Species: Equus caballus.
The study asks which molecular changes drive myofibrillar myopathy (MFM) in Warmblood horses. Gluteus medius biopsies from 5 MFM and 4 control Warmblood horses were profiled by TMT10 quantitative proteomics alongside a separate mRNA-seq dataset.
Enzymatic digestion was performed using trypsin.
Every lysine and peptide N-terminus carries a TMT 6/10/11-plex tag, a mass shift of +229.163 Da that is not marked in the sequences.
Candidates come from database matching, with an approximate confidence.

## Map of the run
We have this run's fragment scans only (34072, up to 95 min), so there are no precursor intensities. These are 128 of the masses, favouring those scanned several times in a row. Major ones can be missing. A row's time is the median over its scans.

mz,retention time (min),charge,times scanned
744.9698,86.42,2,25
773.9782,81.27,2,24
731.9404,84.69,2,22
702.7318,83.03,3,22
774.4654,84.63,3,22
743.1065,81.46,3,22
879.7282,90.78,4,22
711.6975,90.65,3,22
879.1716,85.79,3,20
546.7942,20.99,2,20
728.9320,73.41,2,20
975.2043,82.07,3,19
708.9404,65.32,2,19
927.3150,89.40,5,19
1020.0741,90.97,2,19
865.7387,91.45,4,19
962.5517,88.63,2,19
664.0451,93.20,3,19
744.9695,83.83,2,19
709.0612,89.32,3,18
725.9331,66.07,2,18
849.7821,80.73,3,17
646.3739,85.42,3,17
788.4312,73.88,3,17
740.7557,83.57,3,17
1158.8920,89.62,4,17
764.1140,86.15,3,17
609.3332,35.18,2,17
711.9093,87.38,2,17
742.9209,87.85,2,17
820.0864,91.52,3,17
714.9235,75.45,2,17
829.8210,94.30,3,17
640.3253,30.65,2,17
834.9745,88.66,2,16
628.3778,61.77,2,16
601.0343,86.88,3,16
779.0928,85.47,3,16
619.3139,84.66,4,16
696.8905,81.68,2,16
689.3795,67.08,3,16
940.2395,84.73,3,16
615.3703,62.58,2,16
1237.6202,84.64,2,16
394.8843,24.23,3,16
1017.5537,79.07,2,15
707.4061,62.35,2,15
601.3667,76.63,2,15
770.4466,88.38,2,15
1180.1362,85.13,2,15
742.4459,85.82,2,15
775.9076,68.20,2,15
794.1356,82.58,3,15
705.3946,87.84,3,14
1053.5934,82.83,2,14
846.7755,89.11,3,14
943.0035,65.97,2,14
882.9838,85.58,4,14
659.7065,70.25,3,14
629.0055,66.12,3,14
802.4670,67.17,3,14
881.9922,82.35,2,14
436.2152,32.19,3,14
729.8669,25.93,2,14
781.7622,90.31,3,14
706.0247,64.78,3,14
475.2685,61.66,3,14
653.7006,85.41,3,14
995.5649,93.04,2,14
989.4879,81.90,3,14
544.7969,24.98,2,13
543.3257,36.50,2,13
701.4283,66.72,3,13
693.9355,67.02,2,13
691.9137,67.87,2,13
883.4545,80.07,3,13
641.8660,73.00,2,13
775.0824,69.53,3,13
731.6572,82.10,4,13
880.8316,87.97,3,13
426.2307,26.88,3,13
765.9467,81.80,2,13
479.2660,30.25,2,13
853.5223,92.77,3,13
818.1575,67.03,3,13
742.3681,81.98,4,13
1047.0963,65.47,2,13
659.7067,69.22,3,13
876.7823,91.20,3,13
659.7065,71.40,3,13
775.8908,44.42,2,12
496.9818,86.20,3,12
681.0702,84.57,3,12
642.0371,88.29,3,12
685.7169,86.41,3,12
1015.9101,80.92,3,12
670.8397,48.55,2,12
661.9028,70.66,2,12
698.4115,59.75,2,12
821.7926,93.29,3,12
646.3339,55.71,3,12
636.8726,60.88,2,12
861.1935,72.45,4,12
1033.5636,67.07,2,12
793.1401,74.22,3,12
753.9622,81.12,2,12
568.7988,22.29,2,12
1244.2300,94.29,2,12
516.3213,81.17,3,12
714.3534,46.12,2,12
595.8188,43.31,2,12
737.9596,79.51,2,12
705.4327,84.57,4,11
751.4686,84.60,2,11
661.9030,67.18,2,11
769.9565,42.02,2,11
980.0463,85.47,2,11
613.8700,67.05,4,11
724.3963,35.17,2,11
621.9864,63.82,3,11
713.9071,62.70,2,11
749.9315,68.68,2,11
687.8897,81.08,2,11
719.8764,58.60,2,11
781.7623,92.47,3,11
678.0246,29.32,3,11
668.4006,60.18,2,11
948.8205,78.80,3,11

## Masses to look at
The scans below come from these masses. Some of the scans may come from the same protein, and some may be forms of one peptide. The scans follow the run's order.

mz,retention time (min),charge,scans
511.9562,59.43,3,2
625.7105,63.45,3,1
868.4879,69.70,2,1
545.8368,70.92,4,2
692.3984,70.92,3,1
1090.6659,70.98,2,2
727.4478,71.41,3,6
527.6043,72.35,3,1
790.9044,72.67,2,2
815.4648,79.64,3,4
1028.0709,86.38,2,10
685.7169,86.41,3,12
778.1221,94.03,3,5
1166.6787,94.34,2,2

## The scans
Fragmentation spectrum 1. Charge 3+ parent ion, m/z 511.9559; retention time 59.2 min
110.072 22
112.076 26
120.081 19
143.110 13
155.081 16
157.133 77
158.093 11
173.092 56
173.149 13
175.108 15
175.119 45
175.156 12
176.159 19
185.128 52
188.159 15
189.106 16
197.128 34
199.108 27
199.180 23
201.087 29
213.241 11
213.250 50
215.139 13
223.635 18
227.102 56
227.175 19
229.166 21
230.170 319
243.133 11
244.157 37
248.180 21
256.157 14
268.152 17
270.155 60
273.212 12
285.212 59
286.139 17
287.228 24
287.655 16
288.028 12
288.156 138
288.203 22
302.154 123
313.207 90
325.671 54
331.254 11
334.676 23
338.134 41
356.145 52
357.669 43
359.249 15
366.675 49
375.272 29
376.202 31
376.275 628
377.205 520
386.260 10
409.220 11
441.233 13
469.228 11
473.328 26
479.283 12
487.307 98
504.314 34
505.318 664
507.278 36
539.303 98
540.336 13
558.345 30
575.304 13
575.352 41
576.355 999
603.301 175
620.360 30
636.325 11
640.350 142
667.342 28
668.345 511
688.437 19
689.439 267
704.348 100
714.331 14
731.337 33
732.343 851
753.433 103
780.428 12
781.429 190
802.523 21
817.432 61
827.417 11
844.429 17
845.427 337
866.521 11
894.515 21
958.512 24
What each peak is: 157.133 is internal-LA-28 | 173.092 is internal-AE-28 | 185.128 is internal-LA | 199.108 is internal-PE-28 | 199.180 is internal-IL-28 | 201.087 is internal-AE | 215.139 is internal-EI-28 | 227.102 is internal-PE | 227.175 is internal-IL | 230.170 is cleaved tag | 243.133 is internal-EI | 244.157 is y2-18^2 | 338.134 is internal-PEE-18 | 356.145 is internal-PEE | 359.249 is y1-17 | 376.275 is y1 | 377.205 is b1 | 469.228 is internal-PEEI | 487.307 is y2-18 | 505.318 is y2 | 539.303 is b3-64 | 558.345 is y3-18 | 575.304 is a3 | 576.355 is y3 | 603.301 is b3 | 668.345 is b4-64 | 689.439 is y4 | 704.348 is a4 | 714.331 is b4-18 | 732.343 is b4 | 781.429 is b5-64 | 802.523 is y5 | 817.432 is a5 | 827.417 is b5-18 | 845.427 is b5 | 894.515 is b6-64 | 958.512 is b6
ID: M[Oxidation]PEEILAEK (secure)
From: Carboxylic ester hydrolase (LOC100051065, A0A3Q2LAR7)

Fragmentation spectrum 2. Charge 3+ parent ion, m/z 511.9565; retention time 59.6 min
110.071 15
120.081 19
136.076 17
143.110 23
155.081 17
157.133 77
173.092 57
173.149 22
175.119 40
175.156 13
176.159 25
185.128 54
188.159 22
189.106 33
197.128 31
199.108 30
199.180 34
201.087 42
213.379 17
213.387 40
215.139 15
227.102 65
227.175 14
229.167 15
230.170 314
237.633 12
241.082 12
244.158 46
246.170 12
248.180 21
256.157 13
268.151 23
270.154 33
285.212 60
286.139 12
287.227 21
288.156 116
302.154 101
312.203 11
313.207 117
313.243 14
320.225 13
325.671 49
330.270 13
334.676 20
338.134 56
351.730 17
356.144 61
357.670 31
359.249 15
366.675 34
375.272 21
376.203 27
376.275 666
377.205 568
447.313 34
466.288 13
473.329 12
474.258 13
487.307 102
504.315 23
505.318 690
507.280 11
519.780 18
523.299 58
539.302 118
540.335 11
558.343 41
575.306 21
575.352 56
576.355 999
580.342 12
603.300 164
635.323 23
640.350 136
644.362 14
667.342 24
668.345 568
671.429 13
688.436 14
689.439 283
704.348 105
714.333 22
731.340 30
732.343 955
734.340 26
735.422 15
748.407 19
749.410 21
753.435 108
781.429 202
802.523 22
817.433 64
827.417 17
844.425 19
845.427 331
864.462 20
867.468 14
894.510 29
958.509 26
The same precursor as scan 1 and at about the same time. Shared peaks include scan 1's b4, b5, b6, y1, y2, y3, y4 and y5.
What each peak is: 157.133 is internal-LA-28 | 173.092 is internal-AE-28 | 185.128 is internal-LA | 199.108 is internal-PE-28 | 199.180 is internal-IL-28 | 201.087 is internal-AE | 227.102 is internal-PE | 227.175 is internal-IL | 230.170 is cleaved tag | 244.158 is y2-18^2 | 338.134 is internal-PEE-18 | 356.144 is internal-PEE | 359.249 is y1-17 | 376.275 is y1 | 377.205 is b1 | 466.288 is y6^2 | 474.258 is b2 | 487.307 is y2-18 | 505.318 is y2 | 539.302 is b3-64 | 558.343 is y3-18 | 575.306 is a3 | 576.355 is y3 | 603.300 is b3 | 668.345 is b4-64 | 671.429 is y4-18 | 689.439 is y4 | 704.348 is a4 | 714.333 is b4-18 | 732.343 is b4 | 781.429 is b5-64 | 802.523 is y5 | 817.433 is a5 | 827.417 is b5-18 | 845.427 is b5 | 894.510 is b6-64 | 958.509 is b6
ID: M[Oxidation]PEEILAEK (secure)
From: Carboxylic ester hydrolase (LOC100051065, A0A3Q2LAR7)

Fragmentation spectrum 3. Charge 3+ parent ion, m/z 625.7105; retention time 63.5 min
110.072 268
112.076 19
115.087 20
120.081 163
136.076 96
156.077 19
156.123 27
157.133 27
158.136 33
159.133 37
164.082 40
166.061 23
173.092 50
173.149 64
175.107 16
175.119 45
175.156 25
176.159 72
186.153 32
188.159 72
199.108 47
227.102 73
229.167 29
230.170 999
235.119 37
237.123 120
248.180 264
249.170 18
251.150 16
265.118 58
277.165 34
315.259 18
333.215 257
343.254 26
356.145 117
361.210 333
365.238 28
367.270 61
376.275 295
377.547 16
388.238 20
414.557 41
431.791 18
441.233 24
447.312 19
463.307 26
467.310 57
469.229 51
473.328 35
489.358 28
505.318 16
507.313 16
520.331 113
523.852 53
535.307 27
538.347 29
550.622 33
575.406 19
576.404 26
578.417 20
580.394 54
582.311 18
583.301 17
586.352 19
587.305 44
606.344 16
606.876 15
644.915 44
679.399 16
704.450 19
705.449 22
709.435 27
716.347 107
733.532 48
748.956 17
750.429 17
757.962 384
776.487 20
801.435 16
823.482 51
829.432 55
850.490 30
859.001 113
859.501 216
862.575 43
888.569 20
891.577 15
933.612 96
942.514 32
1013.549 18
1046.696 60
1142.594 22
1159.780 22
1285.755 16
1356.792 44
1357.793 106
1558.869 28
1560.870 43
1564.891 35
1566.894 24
What each peak is: 230.170 is cleaved tag | 333.215 is a1 | 356.145 is internal-PEE | 361.210 is b1 | 367.270 is y2^2 | 376.275 is y1 | 431.791 is y3^2 | 467.310 is y4^2 | 469.229 is internal-PEEI | 523.852 is y5^2 | 580.394 is y6^2 | 582.311 is internal-PEEIL | 587.305 is b3 | 644.915 is y7^2 | 709.435 is y8^2 | 716.347 is b4 | 733.532 is y2 | 748.956 is y9-18^2 | 750.429 is b9^2 | 757.962 is y9^2 | 801.435 is a5 | 829.432 is b5 | 862.575 is y3 | 933.612 is y4 | 942.514 is b6 | 1013.549 is b7 | 1046.696 is y5 | 1142.594 is b8 | 1159.780 is y6
ID: MPEEILAEKK (secure)
From: Carboxylic ester hydrolase (LOC100051065, A0A3Q2LAR7)

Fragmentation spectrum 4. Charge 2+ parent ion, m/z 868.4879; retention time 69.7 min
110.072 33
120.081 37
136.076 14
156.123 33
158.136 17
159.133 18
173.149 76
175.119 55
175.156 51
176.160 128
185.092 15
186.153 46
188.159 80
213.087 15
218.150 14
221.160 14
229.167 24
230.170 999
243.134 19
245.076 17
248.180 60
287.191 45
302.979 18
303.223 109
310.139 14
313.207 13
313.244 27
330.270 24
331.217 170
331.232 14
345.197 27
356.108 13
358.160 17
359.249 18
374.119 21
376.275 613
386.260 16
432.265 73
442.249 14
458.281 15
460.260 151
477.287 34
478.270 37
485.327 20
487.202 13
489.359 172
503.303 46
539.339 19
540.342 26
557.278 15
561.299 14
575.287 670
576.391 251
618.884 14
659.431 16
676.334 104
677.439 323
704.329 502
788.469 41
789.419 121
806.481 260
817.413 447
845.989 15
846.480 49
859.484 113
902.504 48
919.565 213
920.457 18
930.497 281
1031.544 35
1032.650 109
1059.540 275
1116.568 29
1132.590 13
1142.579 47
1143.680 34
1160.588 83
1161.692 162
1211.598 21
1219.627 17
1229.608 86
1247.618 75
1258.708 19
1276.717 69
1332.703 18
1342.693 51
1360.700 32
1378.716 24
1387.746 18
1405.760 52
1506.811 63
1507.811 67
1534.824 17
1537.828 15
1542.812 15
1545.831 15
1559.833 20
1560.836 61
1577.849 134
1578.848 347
What each peak is: 230.170 is cleaved tag | 243.134 is internal-EL | 245.076 is internal-ED | 303.223 is a1 | 331.217 is b1 | 356.108 is internal-EDE-18 | 358.160 is internal-DEL | 359.249 is y1-17 | 374.119 is internal-EDE | 376.275 is y1 | 432.265 is a2 | 442.249 is b2-18 | 460.260 is b2 | 487.202 is internal-EDEL | 489.359 is y2 | 557.278 is b3-18 | 575.287 is b3 | 576.391 is y3 | 659.431 is y4-18 | 676.334 is a4 | 677.439 is y4 | 704.329 is b4 | 788.469 is y5-18 | 789.419 is a5 | 806.481 is y5 | 817.413 is b5 | 859.484 is prec-18^2 | 902.504 is a6 | 919.565 is y6 | 930.497 is b6 | 1031.544 is a7 | 1032.650 is y7 | 1059.540 is b7 | 1132.590 is a8 | 1142.579 is b8-18 | 1143.680 is y8-18 | 1160.588 is b8 | 1161.692 is y8 | 1219.627 is a9 | 1229.608 is b9-18 | 1247.618 is b9 | 1258.708 is y9-18 | 1276.717 is y9 | 1332.703 is a10 | 1342.693 is b10-18 | 1360.700 is b10 | 1387.746 is y10-18 | 1405.760 is y10
ID: TEDELLETSLK (secure)
From: Carboxylic ester hydrolase (LOC100051065, A0A3Q2LAR7)

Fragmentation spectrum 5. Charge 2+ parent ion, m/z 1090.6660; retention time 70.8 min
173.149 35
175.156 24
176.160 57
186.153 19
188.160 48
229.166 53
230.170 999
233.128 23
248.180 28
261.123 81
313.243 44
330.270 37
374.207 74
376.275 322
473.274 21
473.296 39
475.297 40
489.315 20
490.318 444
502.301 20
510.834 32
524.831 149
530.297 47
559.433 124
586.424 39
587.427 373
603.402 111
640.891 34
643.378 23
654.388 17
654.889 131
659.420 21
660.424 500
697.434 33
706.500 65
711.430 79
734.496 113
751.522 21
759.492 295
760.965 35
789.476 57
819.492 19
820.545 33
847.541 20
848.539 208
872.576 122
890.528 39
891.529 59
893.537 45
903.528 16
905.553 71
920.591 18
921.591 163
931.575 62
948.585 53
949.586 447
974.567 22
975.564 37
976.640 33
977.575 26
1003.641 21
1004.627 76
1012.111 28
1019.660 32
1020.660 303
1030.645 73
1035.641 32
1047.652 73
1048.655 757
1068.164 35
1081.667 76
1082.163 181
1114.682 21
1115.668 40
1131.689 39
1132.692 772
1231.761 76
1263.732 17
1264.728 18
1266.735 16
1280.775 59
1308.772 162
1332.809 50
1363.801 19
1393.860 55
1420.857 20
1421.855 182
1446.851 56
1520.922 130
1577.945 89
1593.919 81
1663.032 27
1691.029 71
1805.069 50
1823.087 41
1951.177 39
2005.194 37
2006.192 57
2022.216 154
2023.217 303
What each peak is: 230.170 is cleaved tag | 233.128 is internal-PY-28 | 261.123 is internal-PY | 374.207 is internal-PYI | 376.275 is y1 | 473.274 is internal-VPYI | 473.296 is y2-17 | 490.318 is y2 | 530.297 is internal-PYIVG | 559.433 is a1 | 587.427 is b1 | 603.402 is y3 | 643.378 is internal-PYIVGI | 654.889 is b7^2 | 660.424 is y4 | 706.500 is a2 | 711.430 is b8^2 | 734.496 is b2 | 759.492 is y5 | 760.965 is b9^2 | 789.476 is b10^2 | 820.545 is a3 | 848.539 is b3 | 872.576 is y6 | 921.591 is a4 | 931.575 is b4-18 | 949.586 is b4 | 1020.660 is a5 | 1030.645 is b5-18 | 1035.641 is y7 | 1048.655 is b5 | 1081.667 is prec-18^2 | 1082.163 is prec-17^2 | 1115.668 is y8-17 | 1132.692 is y8 | 1231.761 is y9 | 1280.775 is a7 | 1308.772 is b7 | 1332.809 is y10 | 1393.860 is a8 | 1421.855 is b8 | 1446.851 is y11 | 1520.922 is b9 | 1577.945 is b10 | 1593.919 is y12 | 1663.032 is a11 | 1691.029 is b11 | 1805.069 is b12
ID: KFNTVPYIVGINK (secure)
From: Carboxylic ester hydrolase (LOC100051065, A0A3Q2LAR7)

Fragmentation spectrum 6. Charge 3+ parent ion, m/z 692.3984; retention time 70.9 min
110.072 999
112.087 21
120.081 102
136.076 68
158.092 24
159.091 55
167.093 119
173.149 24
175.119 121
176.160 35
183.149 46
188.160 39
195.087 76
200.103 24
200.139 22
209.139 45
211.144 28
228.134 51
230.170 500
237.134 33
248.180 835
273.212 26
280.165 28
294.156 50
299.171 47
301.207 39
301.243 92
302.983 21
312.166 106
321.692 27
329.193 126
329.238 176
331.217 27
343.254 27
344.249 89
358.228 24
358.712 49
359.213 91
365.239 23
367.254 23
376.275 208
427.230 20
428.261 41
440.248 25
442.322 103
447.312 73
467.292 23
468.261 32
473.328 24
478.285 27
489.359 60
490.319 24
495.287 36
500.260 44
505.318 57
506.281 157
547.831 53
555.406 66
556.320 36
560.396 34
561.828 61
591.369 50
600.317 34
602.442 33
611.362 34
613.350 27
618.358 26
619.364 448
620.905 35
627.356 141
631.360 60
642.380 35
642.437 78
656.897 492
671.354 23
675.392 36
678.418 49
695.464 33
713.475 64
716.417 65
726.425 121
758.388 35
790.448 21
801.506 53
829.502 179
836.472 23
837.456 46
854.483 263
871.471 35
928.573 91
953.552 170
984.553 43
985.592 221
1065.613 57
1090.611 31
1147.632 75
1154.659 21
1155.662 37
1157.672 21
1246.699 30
What each peak is: 110.072 is immonium H | 112.087 is immonium R-17 | 120.081 is immonium F | 158.092 is y1-17 | 167.093 is internal-GH-28 | 175.119 is y1 | 183.149 is internal-LP-28 | 195.087 is internal-GH | 200.103 is internal-AQ | 200.139 is internal-VQ-28 | 209.139 is internal-HV-28 | 211.144 is internal-LP | 228.134 is internal-VQ | 230.170 is cleaved tag | 237.134 is internal-HV | 294.156 is internal-VGH | 299.171 is internal-QVA | 312.166 is y3-17 | 329.193 is y3 | 331.217 is a1 | 359.213 is b1 | 427.230 is internal-QVAQ | 428.261 is y4 | 478.285 is a2 | 506.281 is b2 | 556.320 is y5 | 561.828 is b8^2 | 591.369 is a3 | 611.362 is b9^2 | 619.364 is b3 | 627.356 is y6 | 675.392 is b10^2 | 716.417 is b4 | 726.425 is y7 | 801.506 is a5 | 829.502 is b5 | 837.456 is y8-17 | 854.483 is y8 | 928.573 is b6 | 953.552 is y9 | 985.592 is b7 | 1090.611 is y10 | 1147.632 is y11 | 1246.699 is y12
ID: EFLPIVGHVQVAQVPGR (secure)
From: Putative hydroxypyruvate isomerase (HYI, F7BY80)

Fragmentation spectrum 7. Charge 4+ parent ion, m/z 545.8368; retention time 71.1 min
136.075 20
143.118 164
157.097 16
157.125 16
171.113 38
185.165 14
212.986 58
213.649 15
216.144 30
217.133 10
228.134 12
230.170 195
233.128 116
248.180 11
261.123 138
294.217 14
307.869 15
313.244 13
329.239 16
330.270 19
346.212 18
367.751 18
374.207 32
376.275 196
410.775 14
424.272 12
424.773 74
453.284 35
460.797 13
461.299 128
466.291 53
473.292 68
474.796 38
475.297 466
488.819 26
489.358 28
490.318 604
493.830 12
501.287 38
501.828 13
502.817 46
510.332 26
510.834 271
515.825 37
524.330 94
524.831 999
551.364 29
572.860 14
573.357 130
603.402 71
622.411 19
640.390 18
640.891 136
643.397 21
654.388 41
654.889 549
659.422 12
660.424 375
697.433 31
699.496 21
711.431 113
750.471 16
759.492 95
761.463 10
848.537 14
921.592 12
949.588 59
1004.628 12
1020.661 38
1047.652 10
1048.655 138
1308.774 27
The same neutral mass as scan 5, in a different charge state and at about the same time. The peaks in common include that scan's b7, b7^2, b8^2, y1, y2, y3, y4 and y5.
What each peak is: 136.075 is immonium Y | 143.118 is internal-GI-28 | 157.097 is internal-VG | 171.113 is internal-GI | 228.134 is internal-IN | 230.170 is cleaved tag | 233.128 is internal-PY-28 | 261.123 is internal-PY | 294.217 is b1^2 | 367.751 is b2^2 | 374.207 is internal-PYI | 376.275 is y1 | 424.773 is b3^2 | 466.291 is b4-18^2 | 473.292 is y2-17 | 475.297 is b4^2 | 490.318 is y2 | 515.825 is b5-18^2 | 524.831 is b5^2 | 573.357 is b6^2 | 603.402 is y3 | 643.397 is y4-17 | 654.889 is b7^2 | 660.424 is y4 | 711.431 is b8^2 | 759.492 is y5 | 848.537 is b3 | 921.592 is a4 | 949.588 is b4 | 1020.661 is a5 | 1048.655 is b5 | 1308.774 is b7
ID: KFNTVPYIVGINK (secure)
From: Carboxylic ester hydrolase (LOC100051065, A0A3Q2LAR7)

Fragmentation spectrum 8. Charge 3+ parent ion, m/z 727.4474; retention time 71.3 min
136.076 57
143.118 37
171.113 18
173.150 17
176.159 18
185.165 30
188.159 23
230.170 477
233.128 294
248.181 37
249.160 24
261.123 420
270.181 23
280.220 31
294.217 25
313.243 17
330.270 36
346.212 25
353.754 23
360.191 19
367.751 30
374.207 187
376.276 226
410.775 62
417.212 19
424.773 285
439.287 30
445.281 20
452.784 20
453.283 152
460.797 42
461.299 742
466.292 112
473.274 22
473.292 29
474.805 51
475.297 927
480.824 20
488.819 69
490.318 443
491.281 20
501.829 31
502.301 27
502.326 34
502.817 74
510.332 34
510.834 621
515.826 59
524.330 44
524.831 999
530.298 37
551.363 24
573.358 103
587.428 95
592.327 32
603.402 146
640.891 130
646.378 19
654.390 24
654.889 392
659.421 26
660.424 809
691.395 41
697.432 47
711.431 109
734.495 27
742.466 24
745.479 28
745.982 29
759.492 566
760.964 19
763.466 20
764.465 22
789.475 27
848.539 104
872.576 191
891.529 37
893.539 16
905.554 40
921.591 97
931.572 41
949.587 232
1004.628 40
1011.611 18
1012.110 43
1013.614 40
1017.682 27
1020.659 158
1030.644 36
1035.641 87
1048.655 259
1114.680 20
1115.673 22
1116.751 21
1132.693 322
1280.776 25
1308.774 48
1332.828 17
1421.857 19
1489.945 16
Same neutral mass as scan 7, at another charge and at about the same time. The peaks in common include scan 7's b7, b7^2, b8^2, y1, y2, y3, y4 and y5.
What each peak is: 136.076 is immonium Y | 143.118 is internal-GI-28 | 171.113 is internal-GI | 230.170 is cleaved tag | 233.128 is internal-PY-28 | 261.123 is internal-PY | 270.181 is internal-IVG | 294.217 is b1^2 | 360.191 is internal-VPY | 367.751 is b2^2 | 374.207 is internal-PYI | 376.276 is y1 | 424.773 is b3^2 | 466.292 is b4-18^2 | 473.274 is internal-VPYI | 473.292 is y2-17 | 475.297 is b4^2 | 490.318 is y2 | 515.826 is b5-18^2 | 524.831 is b5^2 | 530.298 is internal-PYIVG | 573.358 is b6^2 | 587.428 is b1 | 603.402 is y3 | 646.378 is b7-17^2 | 654.889 is b7^2 | 660.424 is y4 | 711.431 is b8^2 | 734.495 is b2 | 742.466 is y5-17 | 759.492 is y5 | 760.964 is b9^2 | 789.475 is b10^2 | 848.539 is b3 | 872.576 is y6 | 921.591 is a4 | 931.572 is b4-18 | 949.587 is b4 | 1020.659 is a5 | 1030.644 is b5-18 | 1035.641 is y7 | 1048.655 is b5 | 1115.673 is y8-17 | 1132.693 is y8 | 1280.776 is a7 | 1308.774 is b7 | 1421.857 is b8
ID: KFNTVPYIVGINK (secure)
From: Carboxylic ester hydrolase (LOC100051065, A0A3Q2LAR7)

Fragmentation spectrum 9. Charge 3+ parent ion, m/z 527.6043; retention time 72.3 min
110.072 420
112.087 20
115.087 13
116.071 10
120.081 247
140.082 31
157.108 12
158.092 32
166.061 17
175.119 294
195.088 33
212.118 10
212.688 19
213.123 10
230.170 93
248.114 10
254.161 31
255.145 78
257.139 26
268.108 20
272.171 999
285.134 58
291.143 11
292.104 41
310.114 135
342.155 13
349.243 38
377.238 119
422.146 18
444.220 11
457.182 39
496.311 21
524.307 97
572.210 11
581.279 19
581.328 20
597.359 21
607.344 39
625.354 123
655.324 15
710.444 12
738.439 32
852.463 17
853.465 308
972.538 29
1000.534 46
What each peak is: 110.072 is immonium H | 112.087 is immonium R-17 | 120.081 is immonium F | 157.108 is y1-18 | 158.092 is y1-17 | 175.119 is y1 | 195.088 is internal-HG | 230.170 is cleaved tag | 254.161 is y2-18 | 255.145 is y2-17 | 257.139 is internal-FH-28 | 272.171 is y2 | 285.134 is internal-FH | 291.143 is y5^2 | 310.114 is internal-HGD | 342.155 is internal-FHG | 349.243 is a1 | 377.238 is b1 | 444.220 is y4 | 457.182 is internal-DFHG | 496.311 is a2 | 524.307 is b2 | 581.279 is y5 | 597.359 is a3 | 607.344 is b3-18 | 625.354 is b3 | 655.324 is b9^2 | 710.444 is a4 | 738.439 is b4 | 853.465 is b5 | 972.538 is a6 | 1000.534 is b6
ID: FFTLDFHGDPR (secure)
From: Carboxylic ester hydrolase (LOC100051065, A0A3Q2LAR7)

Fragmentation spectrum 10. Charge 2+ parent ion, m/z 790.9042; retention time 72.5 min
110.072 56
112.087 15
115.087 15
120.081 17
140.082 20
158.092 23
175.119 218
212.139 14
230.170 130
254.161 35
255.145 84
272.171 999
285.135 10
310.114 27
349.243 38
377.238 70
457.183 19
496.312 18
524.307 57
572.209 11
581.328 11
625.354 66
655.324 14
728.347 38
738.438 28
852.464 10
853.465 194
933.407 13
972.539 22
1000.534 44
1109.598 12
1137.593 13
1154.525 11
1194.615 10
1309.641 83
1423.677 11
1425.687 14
The same neutral mass as scan 9, at another charge and at about the same time. The peaks in common include scan 9's b2, b3, b4, b5, b6, b9^2, y1 and y2.
What each peak is: 110.072 is immonium H | 112.087 is immonium R-17 | 120.081 is immonium F | 158.092 is y1-17 | 175.119 is y1 | 230.170 is cleaved tag | 254.161 is y2-18 | 255.145 is y2-17 | 272.171 is y2 | 285.135 is internal-FH | 310.114 is internal-HGD | 349.243 is a1 | 377.238 is b1 | 457.183 is internal-DFHG | 496.312 is a2 | 524.307 is b2 | 625.354 is b3 | 655.324 is b9^2 | 728.347 is y6 | 738.438 is b4 | 853.465 is b5 | 972.539 is a6 | 1000.534 is b6 | 1109.598 is a7 | 1137.593 is b7 | 1194.615 is b8 | 1309.641 is b9
ID: FFTLDFHGDPR (secure)
From: Carboxylic ester hydrolase (LOC100051065, A0A3Q2LAR7)

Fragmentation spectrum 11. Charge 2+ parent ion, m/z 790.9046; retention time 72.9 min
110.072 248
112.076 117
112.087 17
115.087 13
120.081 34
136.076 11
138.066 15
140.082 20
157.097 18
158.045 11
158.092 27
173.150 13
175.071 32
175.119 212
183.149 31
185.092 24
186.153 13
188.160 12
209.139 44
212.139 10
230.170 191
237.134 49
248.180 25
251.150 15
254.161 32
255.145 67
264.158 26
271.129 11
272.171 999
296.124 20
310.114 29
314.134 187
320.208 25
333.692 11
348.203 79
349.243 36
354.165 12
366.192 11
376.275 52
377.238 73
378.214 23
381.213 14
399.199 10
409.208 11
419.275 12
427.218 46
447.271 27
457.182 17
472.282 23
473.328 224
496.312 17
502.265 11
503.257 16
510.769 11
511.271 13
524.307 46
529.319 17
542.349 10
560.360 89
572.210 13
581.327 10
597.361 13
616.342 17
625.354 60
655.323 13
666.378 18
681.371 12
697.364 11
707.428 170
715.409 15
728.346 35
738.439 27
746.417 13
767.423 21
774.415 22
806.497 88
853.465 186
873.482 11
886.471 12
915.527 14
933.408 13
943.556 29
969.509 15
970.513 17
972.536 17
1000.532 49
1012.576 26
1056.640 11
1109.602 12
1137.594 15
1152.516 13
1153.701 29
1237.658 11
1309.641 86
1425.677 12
Same precursor as scan 10 and at about the same time. Recurring here: that scan's b5, b6, b7, b9, b9^2, y1, y2 and y6.
What each peak is: 110.072 is immonium H | 112.087 is immonium R-17 | 120.081 is immonium F | 158.092 is y1-17 | 175.119 is y1 | 230.170 is cleaved tag | 254.161 is y2-18 | 255.145 is y2-17 | 272.171 is y2 | 310.114 is internal-HGD | 349.243 is a1 | 377.238 is b1 | 457.182 is internal-DFHG | 496.312 is a2 | 524.307 is b2 | 597.361 is a3 | 625.354 is b3 | 655.323 is b9^2 | 728.346 is y6 | 738.439 is b4 | 853.465 is b5 | 972.536 is a6 | 1000.532 is b6 | 1109.602 is a7 | 1137.594 is b7 | 1309.641 is b9
ID: FFTLDFHGDPR (secure)
From: Carboxylic ester hydrolase (LOC100051065, A0A3Q2LAR7)

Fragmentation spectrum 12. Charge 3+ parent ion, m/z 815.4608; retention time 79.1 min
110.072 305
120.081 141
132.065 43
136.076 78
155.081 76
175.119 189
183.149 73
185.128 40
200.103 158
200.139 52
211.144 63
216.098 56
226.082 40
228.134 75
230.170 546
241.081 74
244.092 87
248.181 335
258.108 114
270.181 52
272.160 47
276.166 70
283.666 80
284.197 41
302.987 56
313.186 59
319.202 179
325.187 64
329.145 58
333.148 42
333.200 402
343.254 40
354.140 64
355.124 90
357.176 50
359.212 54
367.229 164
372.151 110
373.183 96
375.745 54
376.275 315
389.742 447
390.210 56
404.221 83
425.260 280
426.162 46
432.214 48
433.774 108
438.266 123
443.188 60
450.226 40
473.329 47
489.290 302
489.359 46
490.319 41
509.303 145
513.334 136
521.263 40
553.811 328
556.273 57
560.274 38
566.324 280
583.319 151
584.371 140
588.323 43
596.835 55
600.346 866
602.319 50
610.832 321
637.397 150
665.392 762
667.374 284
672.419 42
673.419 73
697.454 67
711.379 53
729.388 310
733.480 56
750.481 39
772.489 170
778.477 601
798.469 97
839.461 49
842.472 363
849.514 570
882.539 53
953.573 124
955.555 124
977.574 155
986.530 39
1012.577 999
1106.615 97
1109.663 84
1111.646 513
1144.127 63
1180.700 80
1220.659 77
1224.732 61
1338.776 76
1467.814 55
What each peak is: 110.072 is immonium H | 175.119 is y1 | 183.149 is internal-PI-28 | 185.128 is internal-LA | 200.103 is internal-AQ | 200.139 is internal-NL-28 | 211.144 is internal-PI | 216.098 is internal-NT | 226.082 is internal-EN-18 | 228.134 is internal-NL | 230.170 is cleaved tag | 244.092 is internal-EN | 258.108 is internal-QE | 270.181 is internal-GVL | 276.166 is y2 | 283.666 is b4^2 | 284.197 is internal-VLA | 313.186 is internal-LAQ | 325.187 is internal-PIN | 329.145 is internal-AQE | 333.200 is b5^2 | 354.140 is internal-QEN-18 | 357.176 is internal-ENL | 367.229 is b1 | 372.151 is internal-QEN | 373.183 is y3-17 | 389.742 is b6^2 | 390.210 is y3 | 425.260 is b7^2 | 438.266 is b2 | 443.188 is internal-AQEN | 489.290 is b8^2 | 509.303 is b3 | 553.811 is b9^2 | 566.324 is b4 | 583.319 is y5-17 | 600.346 is y5 | 602.319 is b10-17^2 | 610.832 is b10^2 | 637.397 is a5 | 665.392 is b5 | 667.374 is b11^2 | 711.379 is y6-18 | 729.388 is y6 | 750.481 is a6 | 778.477 is b6 | 842.472 is y7 | 849.514 is b7 | 955.555 is y8 | 977.574 is b8 | 1012.577 is y9 | 1106.615 is b9 | 1111.646 is y10 | 1220.659 is b10 | 1224.732 is y11 | 1338.776 is y12 | 1467.814 is y13
ID: HAAGVLAQENLVGLLEPINTR (secure)
From: Putative hydroxypyruvate isomerase (HYI, F7BY80)

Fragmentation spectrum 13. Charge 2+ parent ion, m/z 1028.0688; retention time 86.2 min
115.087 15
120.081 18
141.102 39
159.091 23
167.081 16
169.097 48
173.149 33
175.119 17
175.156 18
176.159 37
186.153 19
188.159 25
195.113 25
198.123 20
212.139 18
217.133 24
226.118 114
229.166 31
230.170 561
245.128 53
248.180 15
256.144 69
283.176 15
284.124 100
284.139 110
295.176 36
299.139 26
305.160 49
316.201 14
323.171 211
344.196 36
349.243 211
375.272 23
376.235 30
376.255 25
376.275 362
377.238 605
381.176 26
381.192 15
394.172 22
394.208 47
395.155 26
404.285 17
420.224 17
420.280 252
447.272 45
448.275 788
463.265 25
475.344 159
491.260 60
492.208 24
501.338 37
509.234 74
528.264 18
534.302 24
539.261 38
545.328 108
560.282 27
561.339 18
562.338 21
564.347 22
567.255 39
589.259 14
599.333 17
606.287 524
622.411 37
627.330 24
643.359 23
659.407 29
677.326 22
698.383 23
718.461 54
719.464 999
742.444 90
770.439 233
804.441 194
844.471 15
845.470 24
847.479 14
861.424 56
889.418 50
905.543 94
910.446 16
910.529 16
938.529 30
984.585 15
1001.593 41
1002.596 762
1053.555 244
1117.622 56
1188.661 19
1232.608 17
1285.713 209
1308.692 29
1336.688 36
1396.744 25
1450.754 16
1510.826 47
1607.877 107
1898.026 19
What each peak is: 120.081 is immonium F | 141.102 is internal-AP-28 | 159.091 is immonium W | 169.097 is internal-AP | 195.113 is internal-PP | 198.123 is internal-PQ-28 | 217.133 is internal-PF-28 | 226.118 is internal-PQ | 230.170 is cleaved tag | 245.128 is internal-PF | 256.144 is internal-PW-28 | 284.124 is internal-PAD | 284.139 is internal-PW | 323.171 is internal-PPQ | 344.196 is internal-PFV | 349.243 is a1 | 376.275 is y1 | 377.238 is b1 | 381.176 is internal-PADP | 381.192 is internal-PWP | 394.208 is internal-APPQ | 420.224 is internal-PPQP | 420.280 is a2 | 448.275 is b2 | 475.344 is y2 | 491.260 is internal-PPQPA | 509.234 is internal-PQPAD | 528.264 is internal-PWPF | 545.328 is b3 | 567.255 is internal-PADPW | 606.287 is internal-PPQPAD | 622.411 is y3 | 627.330 is internal-PWPFV | 643.359 is y9^2 | 698.383 is y10-18^2 | 719.464 is y4 | 742.444 is a5 | 770.439 is b5 | 804.441 is y12^2 | 905.543 is y5 | 910.529 is a7 | 938.529 is b7 | 1002.596 is y6 | 1053.555 is b8 | 1117.622 is y7 | 1188.661 is y8 | 1285.713 is y9 | 1308.692 is a10 | 1336.688 is b10 | 1396.744 is y10-17 | 1510.826 is y11 | 1607.877 is y12
ID: FAPPQPADPWPFVK (secure)
From: Carboxylic ester hydrolase (LOC100051065, A0A3Q2LAR7)

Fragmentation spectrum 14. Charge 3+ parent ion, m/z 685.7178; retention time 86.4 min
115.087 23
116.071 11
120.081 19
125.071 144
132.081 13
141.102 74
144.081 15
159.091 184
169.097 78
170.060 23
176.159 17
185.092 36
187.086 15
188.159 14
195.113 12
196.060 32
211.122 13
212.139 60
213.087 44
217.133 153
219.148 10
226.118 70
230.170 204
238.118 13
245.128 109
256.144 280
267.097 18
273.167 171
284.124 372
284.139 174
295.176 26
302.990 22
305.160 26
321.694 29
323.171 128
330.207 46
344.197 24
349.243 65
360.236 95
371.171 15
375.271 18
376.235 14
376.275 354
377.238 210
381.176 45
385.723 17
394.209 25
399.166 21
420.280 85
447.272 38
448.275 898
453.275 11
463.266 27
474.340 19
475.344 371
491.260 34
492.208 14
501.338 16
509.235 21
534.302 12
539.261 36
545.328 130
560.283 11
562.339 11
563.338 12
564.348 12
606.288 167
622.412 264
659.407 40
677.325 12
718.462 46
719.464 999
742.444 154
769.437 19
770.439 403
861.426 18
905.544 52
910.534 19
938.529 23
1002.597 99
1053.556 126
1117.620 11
The same neutral mass as scan 13, at another charge and at about the same time. Shared peaks include scan 13's b8, y1, y2, y3, y4, y5, y6 and y7.
What each peak is: 120.081 is immonium F | 141.102 is internal-AP-28 | 159.091 is immonium W | 169.097 is internal-AP | 185.092 is internal-DP-28 | 195.113 is internal-PP | 213.087 is internal-DP | 217.133 is internal-PF-28 | 226.118 is internal-PQ | 230.170 is cleaved tag | 245.128 is internal-PF | 256.144 is internal-PW-28 | 284.124 is internal-PAD | 284.139 is internal-PW | 323.171 is internal-PPQ | 344.197 is internal-PFV | 349.243 is a1 | 360.236 is y4^2 | 376.275 is y1 | 377.238 is b1 | 381.176 is internal-PADP | 394.209 is internal-APPQ | 399.166 is internal-DPW | 420.280 is a2 | 448.275 is b2 | 453.275 is y5^2 | 475.344 is y2 | 491.260 is internal-PPQPA | 509.235 is internal-PQPAD | 545.328 is b3 | 606.288 is internal-PPQPAD | 622.412 is y3 | 719.464 is y4 | 742.444 is a5 | 770.439 is b5 | 905.544 is y5 | 910.534 is a7 | 938.529 is b7 | 1002.597 is y6 | 1053.556 is b8 | 1117.620 is y7
ID: FAPPQPADPWPFVK (secure)
From: Carboxylic ester hydrolase (LOC100051065, A0A3Q2LAR7)

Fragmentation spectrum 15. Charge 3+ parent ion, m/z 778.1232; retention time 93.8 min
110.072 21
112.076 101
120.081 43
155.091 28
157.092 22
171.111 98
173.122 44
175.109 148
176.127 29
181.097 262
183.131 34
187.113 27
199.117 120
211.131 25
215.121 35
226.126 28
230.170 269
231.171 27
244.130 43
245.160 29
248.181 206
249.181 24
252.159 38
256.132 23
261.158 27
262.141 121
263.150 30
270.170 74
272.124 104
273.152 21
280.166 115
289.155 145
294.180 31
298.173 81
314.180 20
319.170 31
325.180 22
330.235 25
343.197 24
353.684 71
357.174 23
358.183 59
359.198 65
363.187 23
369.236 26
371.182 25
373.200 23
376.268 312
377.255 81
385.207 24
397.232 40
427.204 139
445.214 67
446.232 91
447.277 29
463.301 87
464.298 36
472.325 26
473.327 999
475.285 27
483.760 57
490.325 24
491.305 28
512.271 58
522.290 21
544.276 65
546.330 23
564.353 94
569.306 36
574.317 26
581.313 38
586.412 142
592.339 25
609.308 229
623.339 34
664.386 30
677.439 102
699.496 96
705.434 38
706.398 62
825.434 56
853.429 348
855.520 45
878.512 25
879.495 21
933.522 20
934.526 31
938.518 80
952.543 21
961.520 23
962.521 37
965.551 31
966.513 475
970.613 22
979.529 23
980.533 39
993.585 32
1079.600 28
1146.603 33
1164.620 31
What each peak is: 120.081 is immonium F | 230.170 is cleaved tag | 272.124 is internal-VDG | 385.207 is internal-DGVL | 473.327 is y2 | 512.271 is internal-PTVVD | 581.313 is a3 | 586.412 is y3 | 609.308 is b3 | 699.496 is y4 | 825.434 is a5 | 853.429 is b5 | 938.518 is a6 | 966.513 is b6 | 970.613 is y7 | 1146.603 is b8-18 | 1164.620 is b8
ID: ESYPFLPTVVDGVLLPK (secure)
From: Carboxylic ester hydrolase (LOC100051065, A0A3Q2LAR7)

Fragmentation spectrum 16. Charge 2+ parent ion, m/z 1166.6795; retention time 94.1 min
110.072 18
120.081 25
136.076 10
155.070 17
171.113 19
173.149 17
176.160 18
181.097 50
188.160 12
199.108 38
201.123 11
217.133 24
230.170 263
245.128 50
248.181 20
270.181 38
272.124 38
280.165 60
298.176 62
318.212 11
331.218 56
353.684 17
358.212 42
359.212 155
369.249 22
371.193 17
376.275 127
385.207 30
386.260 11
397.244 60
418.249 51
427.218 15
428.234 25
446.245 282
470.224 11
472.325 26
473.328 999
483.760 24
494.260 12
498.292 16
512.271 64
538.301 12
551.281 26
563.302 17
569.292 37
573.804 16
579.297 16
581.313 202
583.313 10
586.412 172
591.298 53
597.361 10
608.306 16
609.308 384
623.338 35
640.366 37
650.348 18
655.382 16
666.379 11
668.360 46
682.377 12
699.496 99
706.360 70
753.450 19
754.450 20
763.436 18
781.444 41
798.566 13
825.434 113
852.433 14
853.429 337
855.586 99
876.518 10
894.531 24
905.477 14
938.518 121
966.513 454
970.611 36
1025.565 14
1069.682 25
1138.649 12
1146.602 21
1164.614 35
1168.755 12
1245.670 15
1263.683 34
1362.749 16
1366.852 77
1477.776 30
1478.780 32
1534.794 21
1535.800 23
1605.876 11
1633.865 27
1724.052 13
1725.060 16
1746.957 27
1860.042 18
Same neutral mass as scan 15, in a different charge state and at about the same time. Recurring here: that scan's b3, b5, b6, b8, y2, y3, y4 and y7.
What each peak is: 120.081 is immonium F | 136.076 is immonium Y | 171.113 is internal-PT-28 | 181.097 is internal-PT-18 | 199.108 is internal-PT | 201.123 is internal-TV | 217.133 is internal-PF-28 | 230.170 is cleaved tag | 245.128 is internal-PF | 270.181 is internal-GVL | 272.124 is internal-VDG | 280.165 is internal-PTV-18 | 298.176 is internal-PTV | 331.218 is a1 | 358.212 is internal-PFL | 359.212 is b1 | 371.193 is internal-VVDG | 376.275 is y1 | 385.207 is internal-DGVL | 397.244 is internal-PTVV | 418.249 is a2 | 428.234 is b2-18 | 446.245 is b2 | 473.328 is y2 | 512.271 is internal-PTVVD | 569.292 is internal-PTVVDG | 581.313 is a3 | 586.412 is y3 | 591.298 is b3-18 | 609.308 is b3 | 655.382 is internal-PFLPTV | 699.496 is y4 | 706.360 is b4 | 798.566 is y5 | 825.434 is a5 | 853.429 is b5 | 855.586 is y6 | 938.518 is a6 | 966.513 is b6 | 970.611 is y7 | 1069.682 is y8 | 1146.602 is b8-18 | 1164.614 is b8 | 1168.755 is y9 | 1245.670 is b9-18 | 1263.683 is b9 | 1362.749 is b10 | 1366.852 is y11 | 1477.776 is b11 | 1478.780 is b11 iso1 | 1534.794 is b12 | 1535.800 is b12 iso1 | 1605.876 is a13 | 1633.865 is b13 | 1724.052 is y14 | 1725.060 is y14 iso1 | 1746.957 is b14 | 1860.042 is b15
ID: ESYPFLPTVVDGVLLPK (secure)
From: Carboxylic ester hydrolase (LOC100051065, A0A3Q2LAR7)

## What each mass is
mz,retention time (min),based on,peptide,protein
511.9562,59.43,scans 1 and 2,M[Oxidation]PEEILAEK,Carboxylic ester hydrolase (A0A3Q2LAR7)
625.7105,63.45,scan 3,MPEEILAEKK,Carboxylic ester hydrolase (A0A3Q2LAR7)
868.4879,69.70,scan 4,TEDELLETSLK,Carboxylic ester hydrolase (A0A3Q2LAR7)
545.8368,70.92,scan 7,KFNTVPYIVGINK,Carboxylic ester hydrolase (A0A3Q2LAR7)
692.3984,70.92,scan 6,EFLPIVGHVQVAQVPGR,HYI
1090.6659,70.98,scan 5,KFNTVPYIVGINK,Carboxylic ester hydrolase (A0A3Q2LAR7)
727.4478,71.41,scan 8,KFNTVPYIVGINK,Carboxylic ester hydrolase (A0A3Q2LAR7)
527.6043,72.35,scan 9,FFTLDFHGDPR,Carboxylic ester hydrolase (A0A3Q2LAR7)
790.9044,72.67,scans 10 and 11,FFTLDFHGDPR,Carboxylic ester hydrolase (A0A3Q2LAR7)
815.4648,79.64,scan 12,HAAGVLAQENLVGLLEPINTR,HYI
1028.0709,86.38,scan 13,FAPPQPADPWPFVK,Carboxylic ester hydrolase (A0A3Q2LAR7)
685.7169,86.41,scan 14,FAPPQPADPWPFVK,Carboxylic ester hydrolase (A0A3Q2LAR7)
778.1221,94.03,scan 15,ESYPFLPTVVDGVLLPK,Carboxylic ester hydrolase (A0A3Q2LAR7)
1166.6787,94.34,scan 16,ESYPFLPTVVDGVLLPK,Carboxylic ester hydrolase (A0A3Q2LAR7)

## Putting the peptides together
- Scans 1, 2, 3, 4, 5, 7, 8, 9, 10, 11, 13, 14, 15 and 16: 7 peptides of Carboxylic ester hydrolase (LOC100051065, A0A3Q2LAR7). These scans cover residues 65-78, 289-299 and 302-351 of its 565 residues.
- Scans 6 and 12: 2 peptides of Putative hydroxypyruvate isomerase (HYI, F7BY80). These scans cover residues 135-155 and 203-219 of its 277 residues.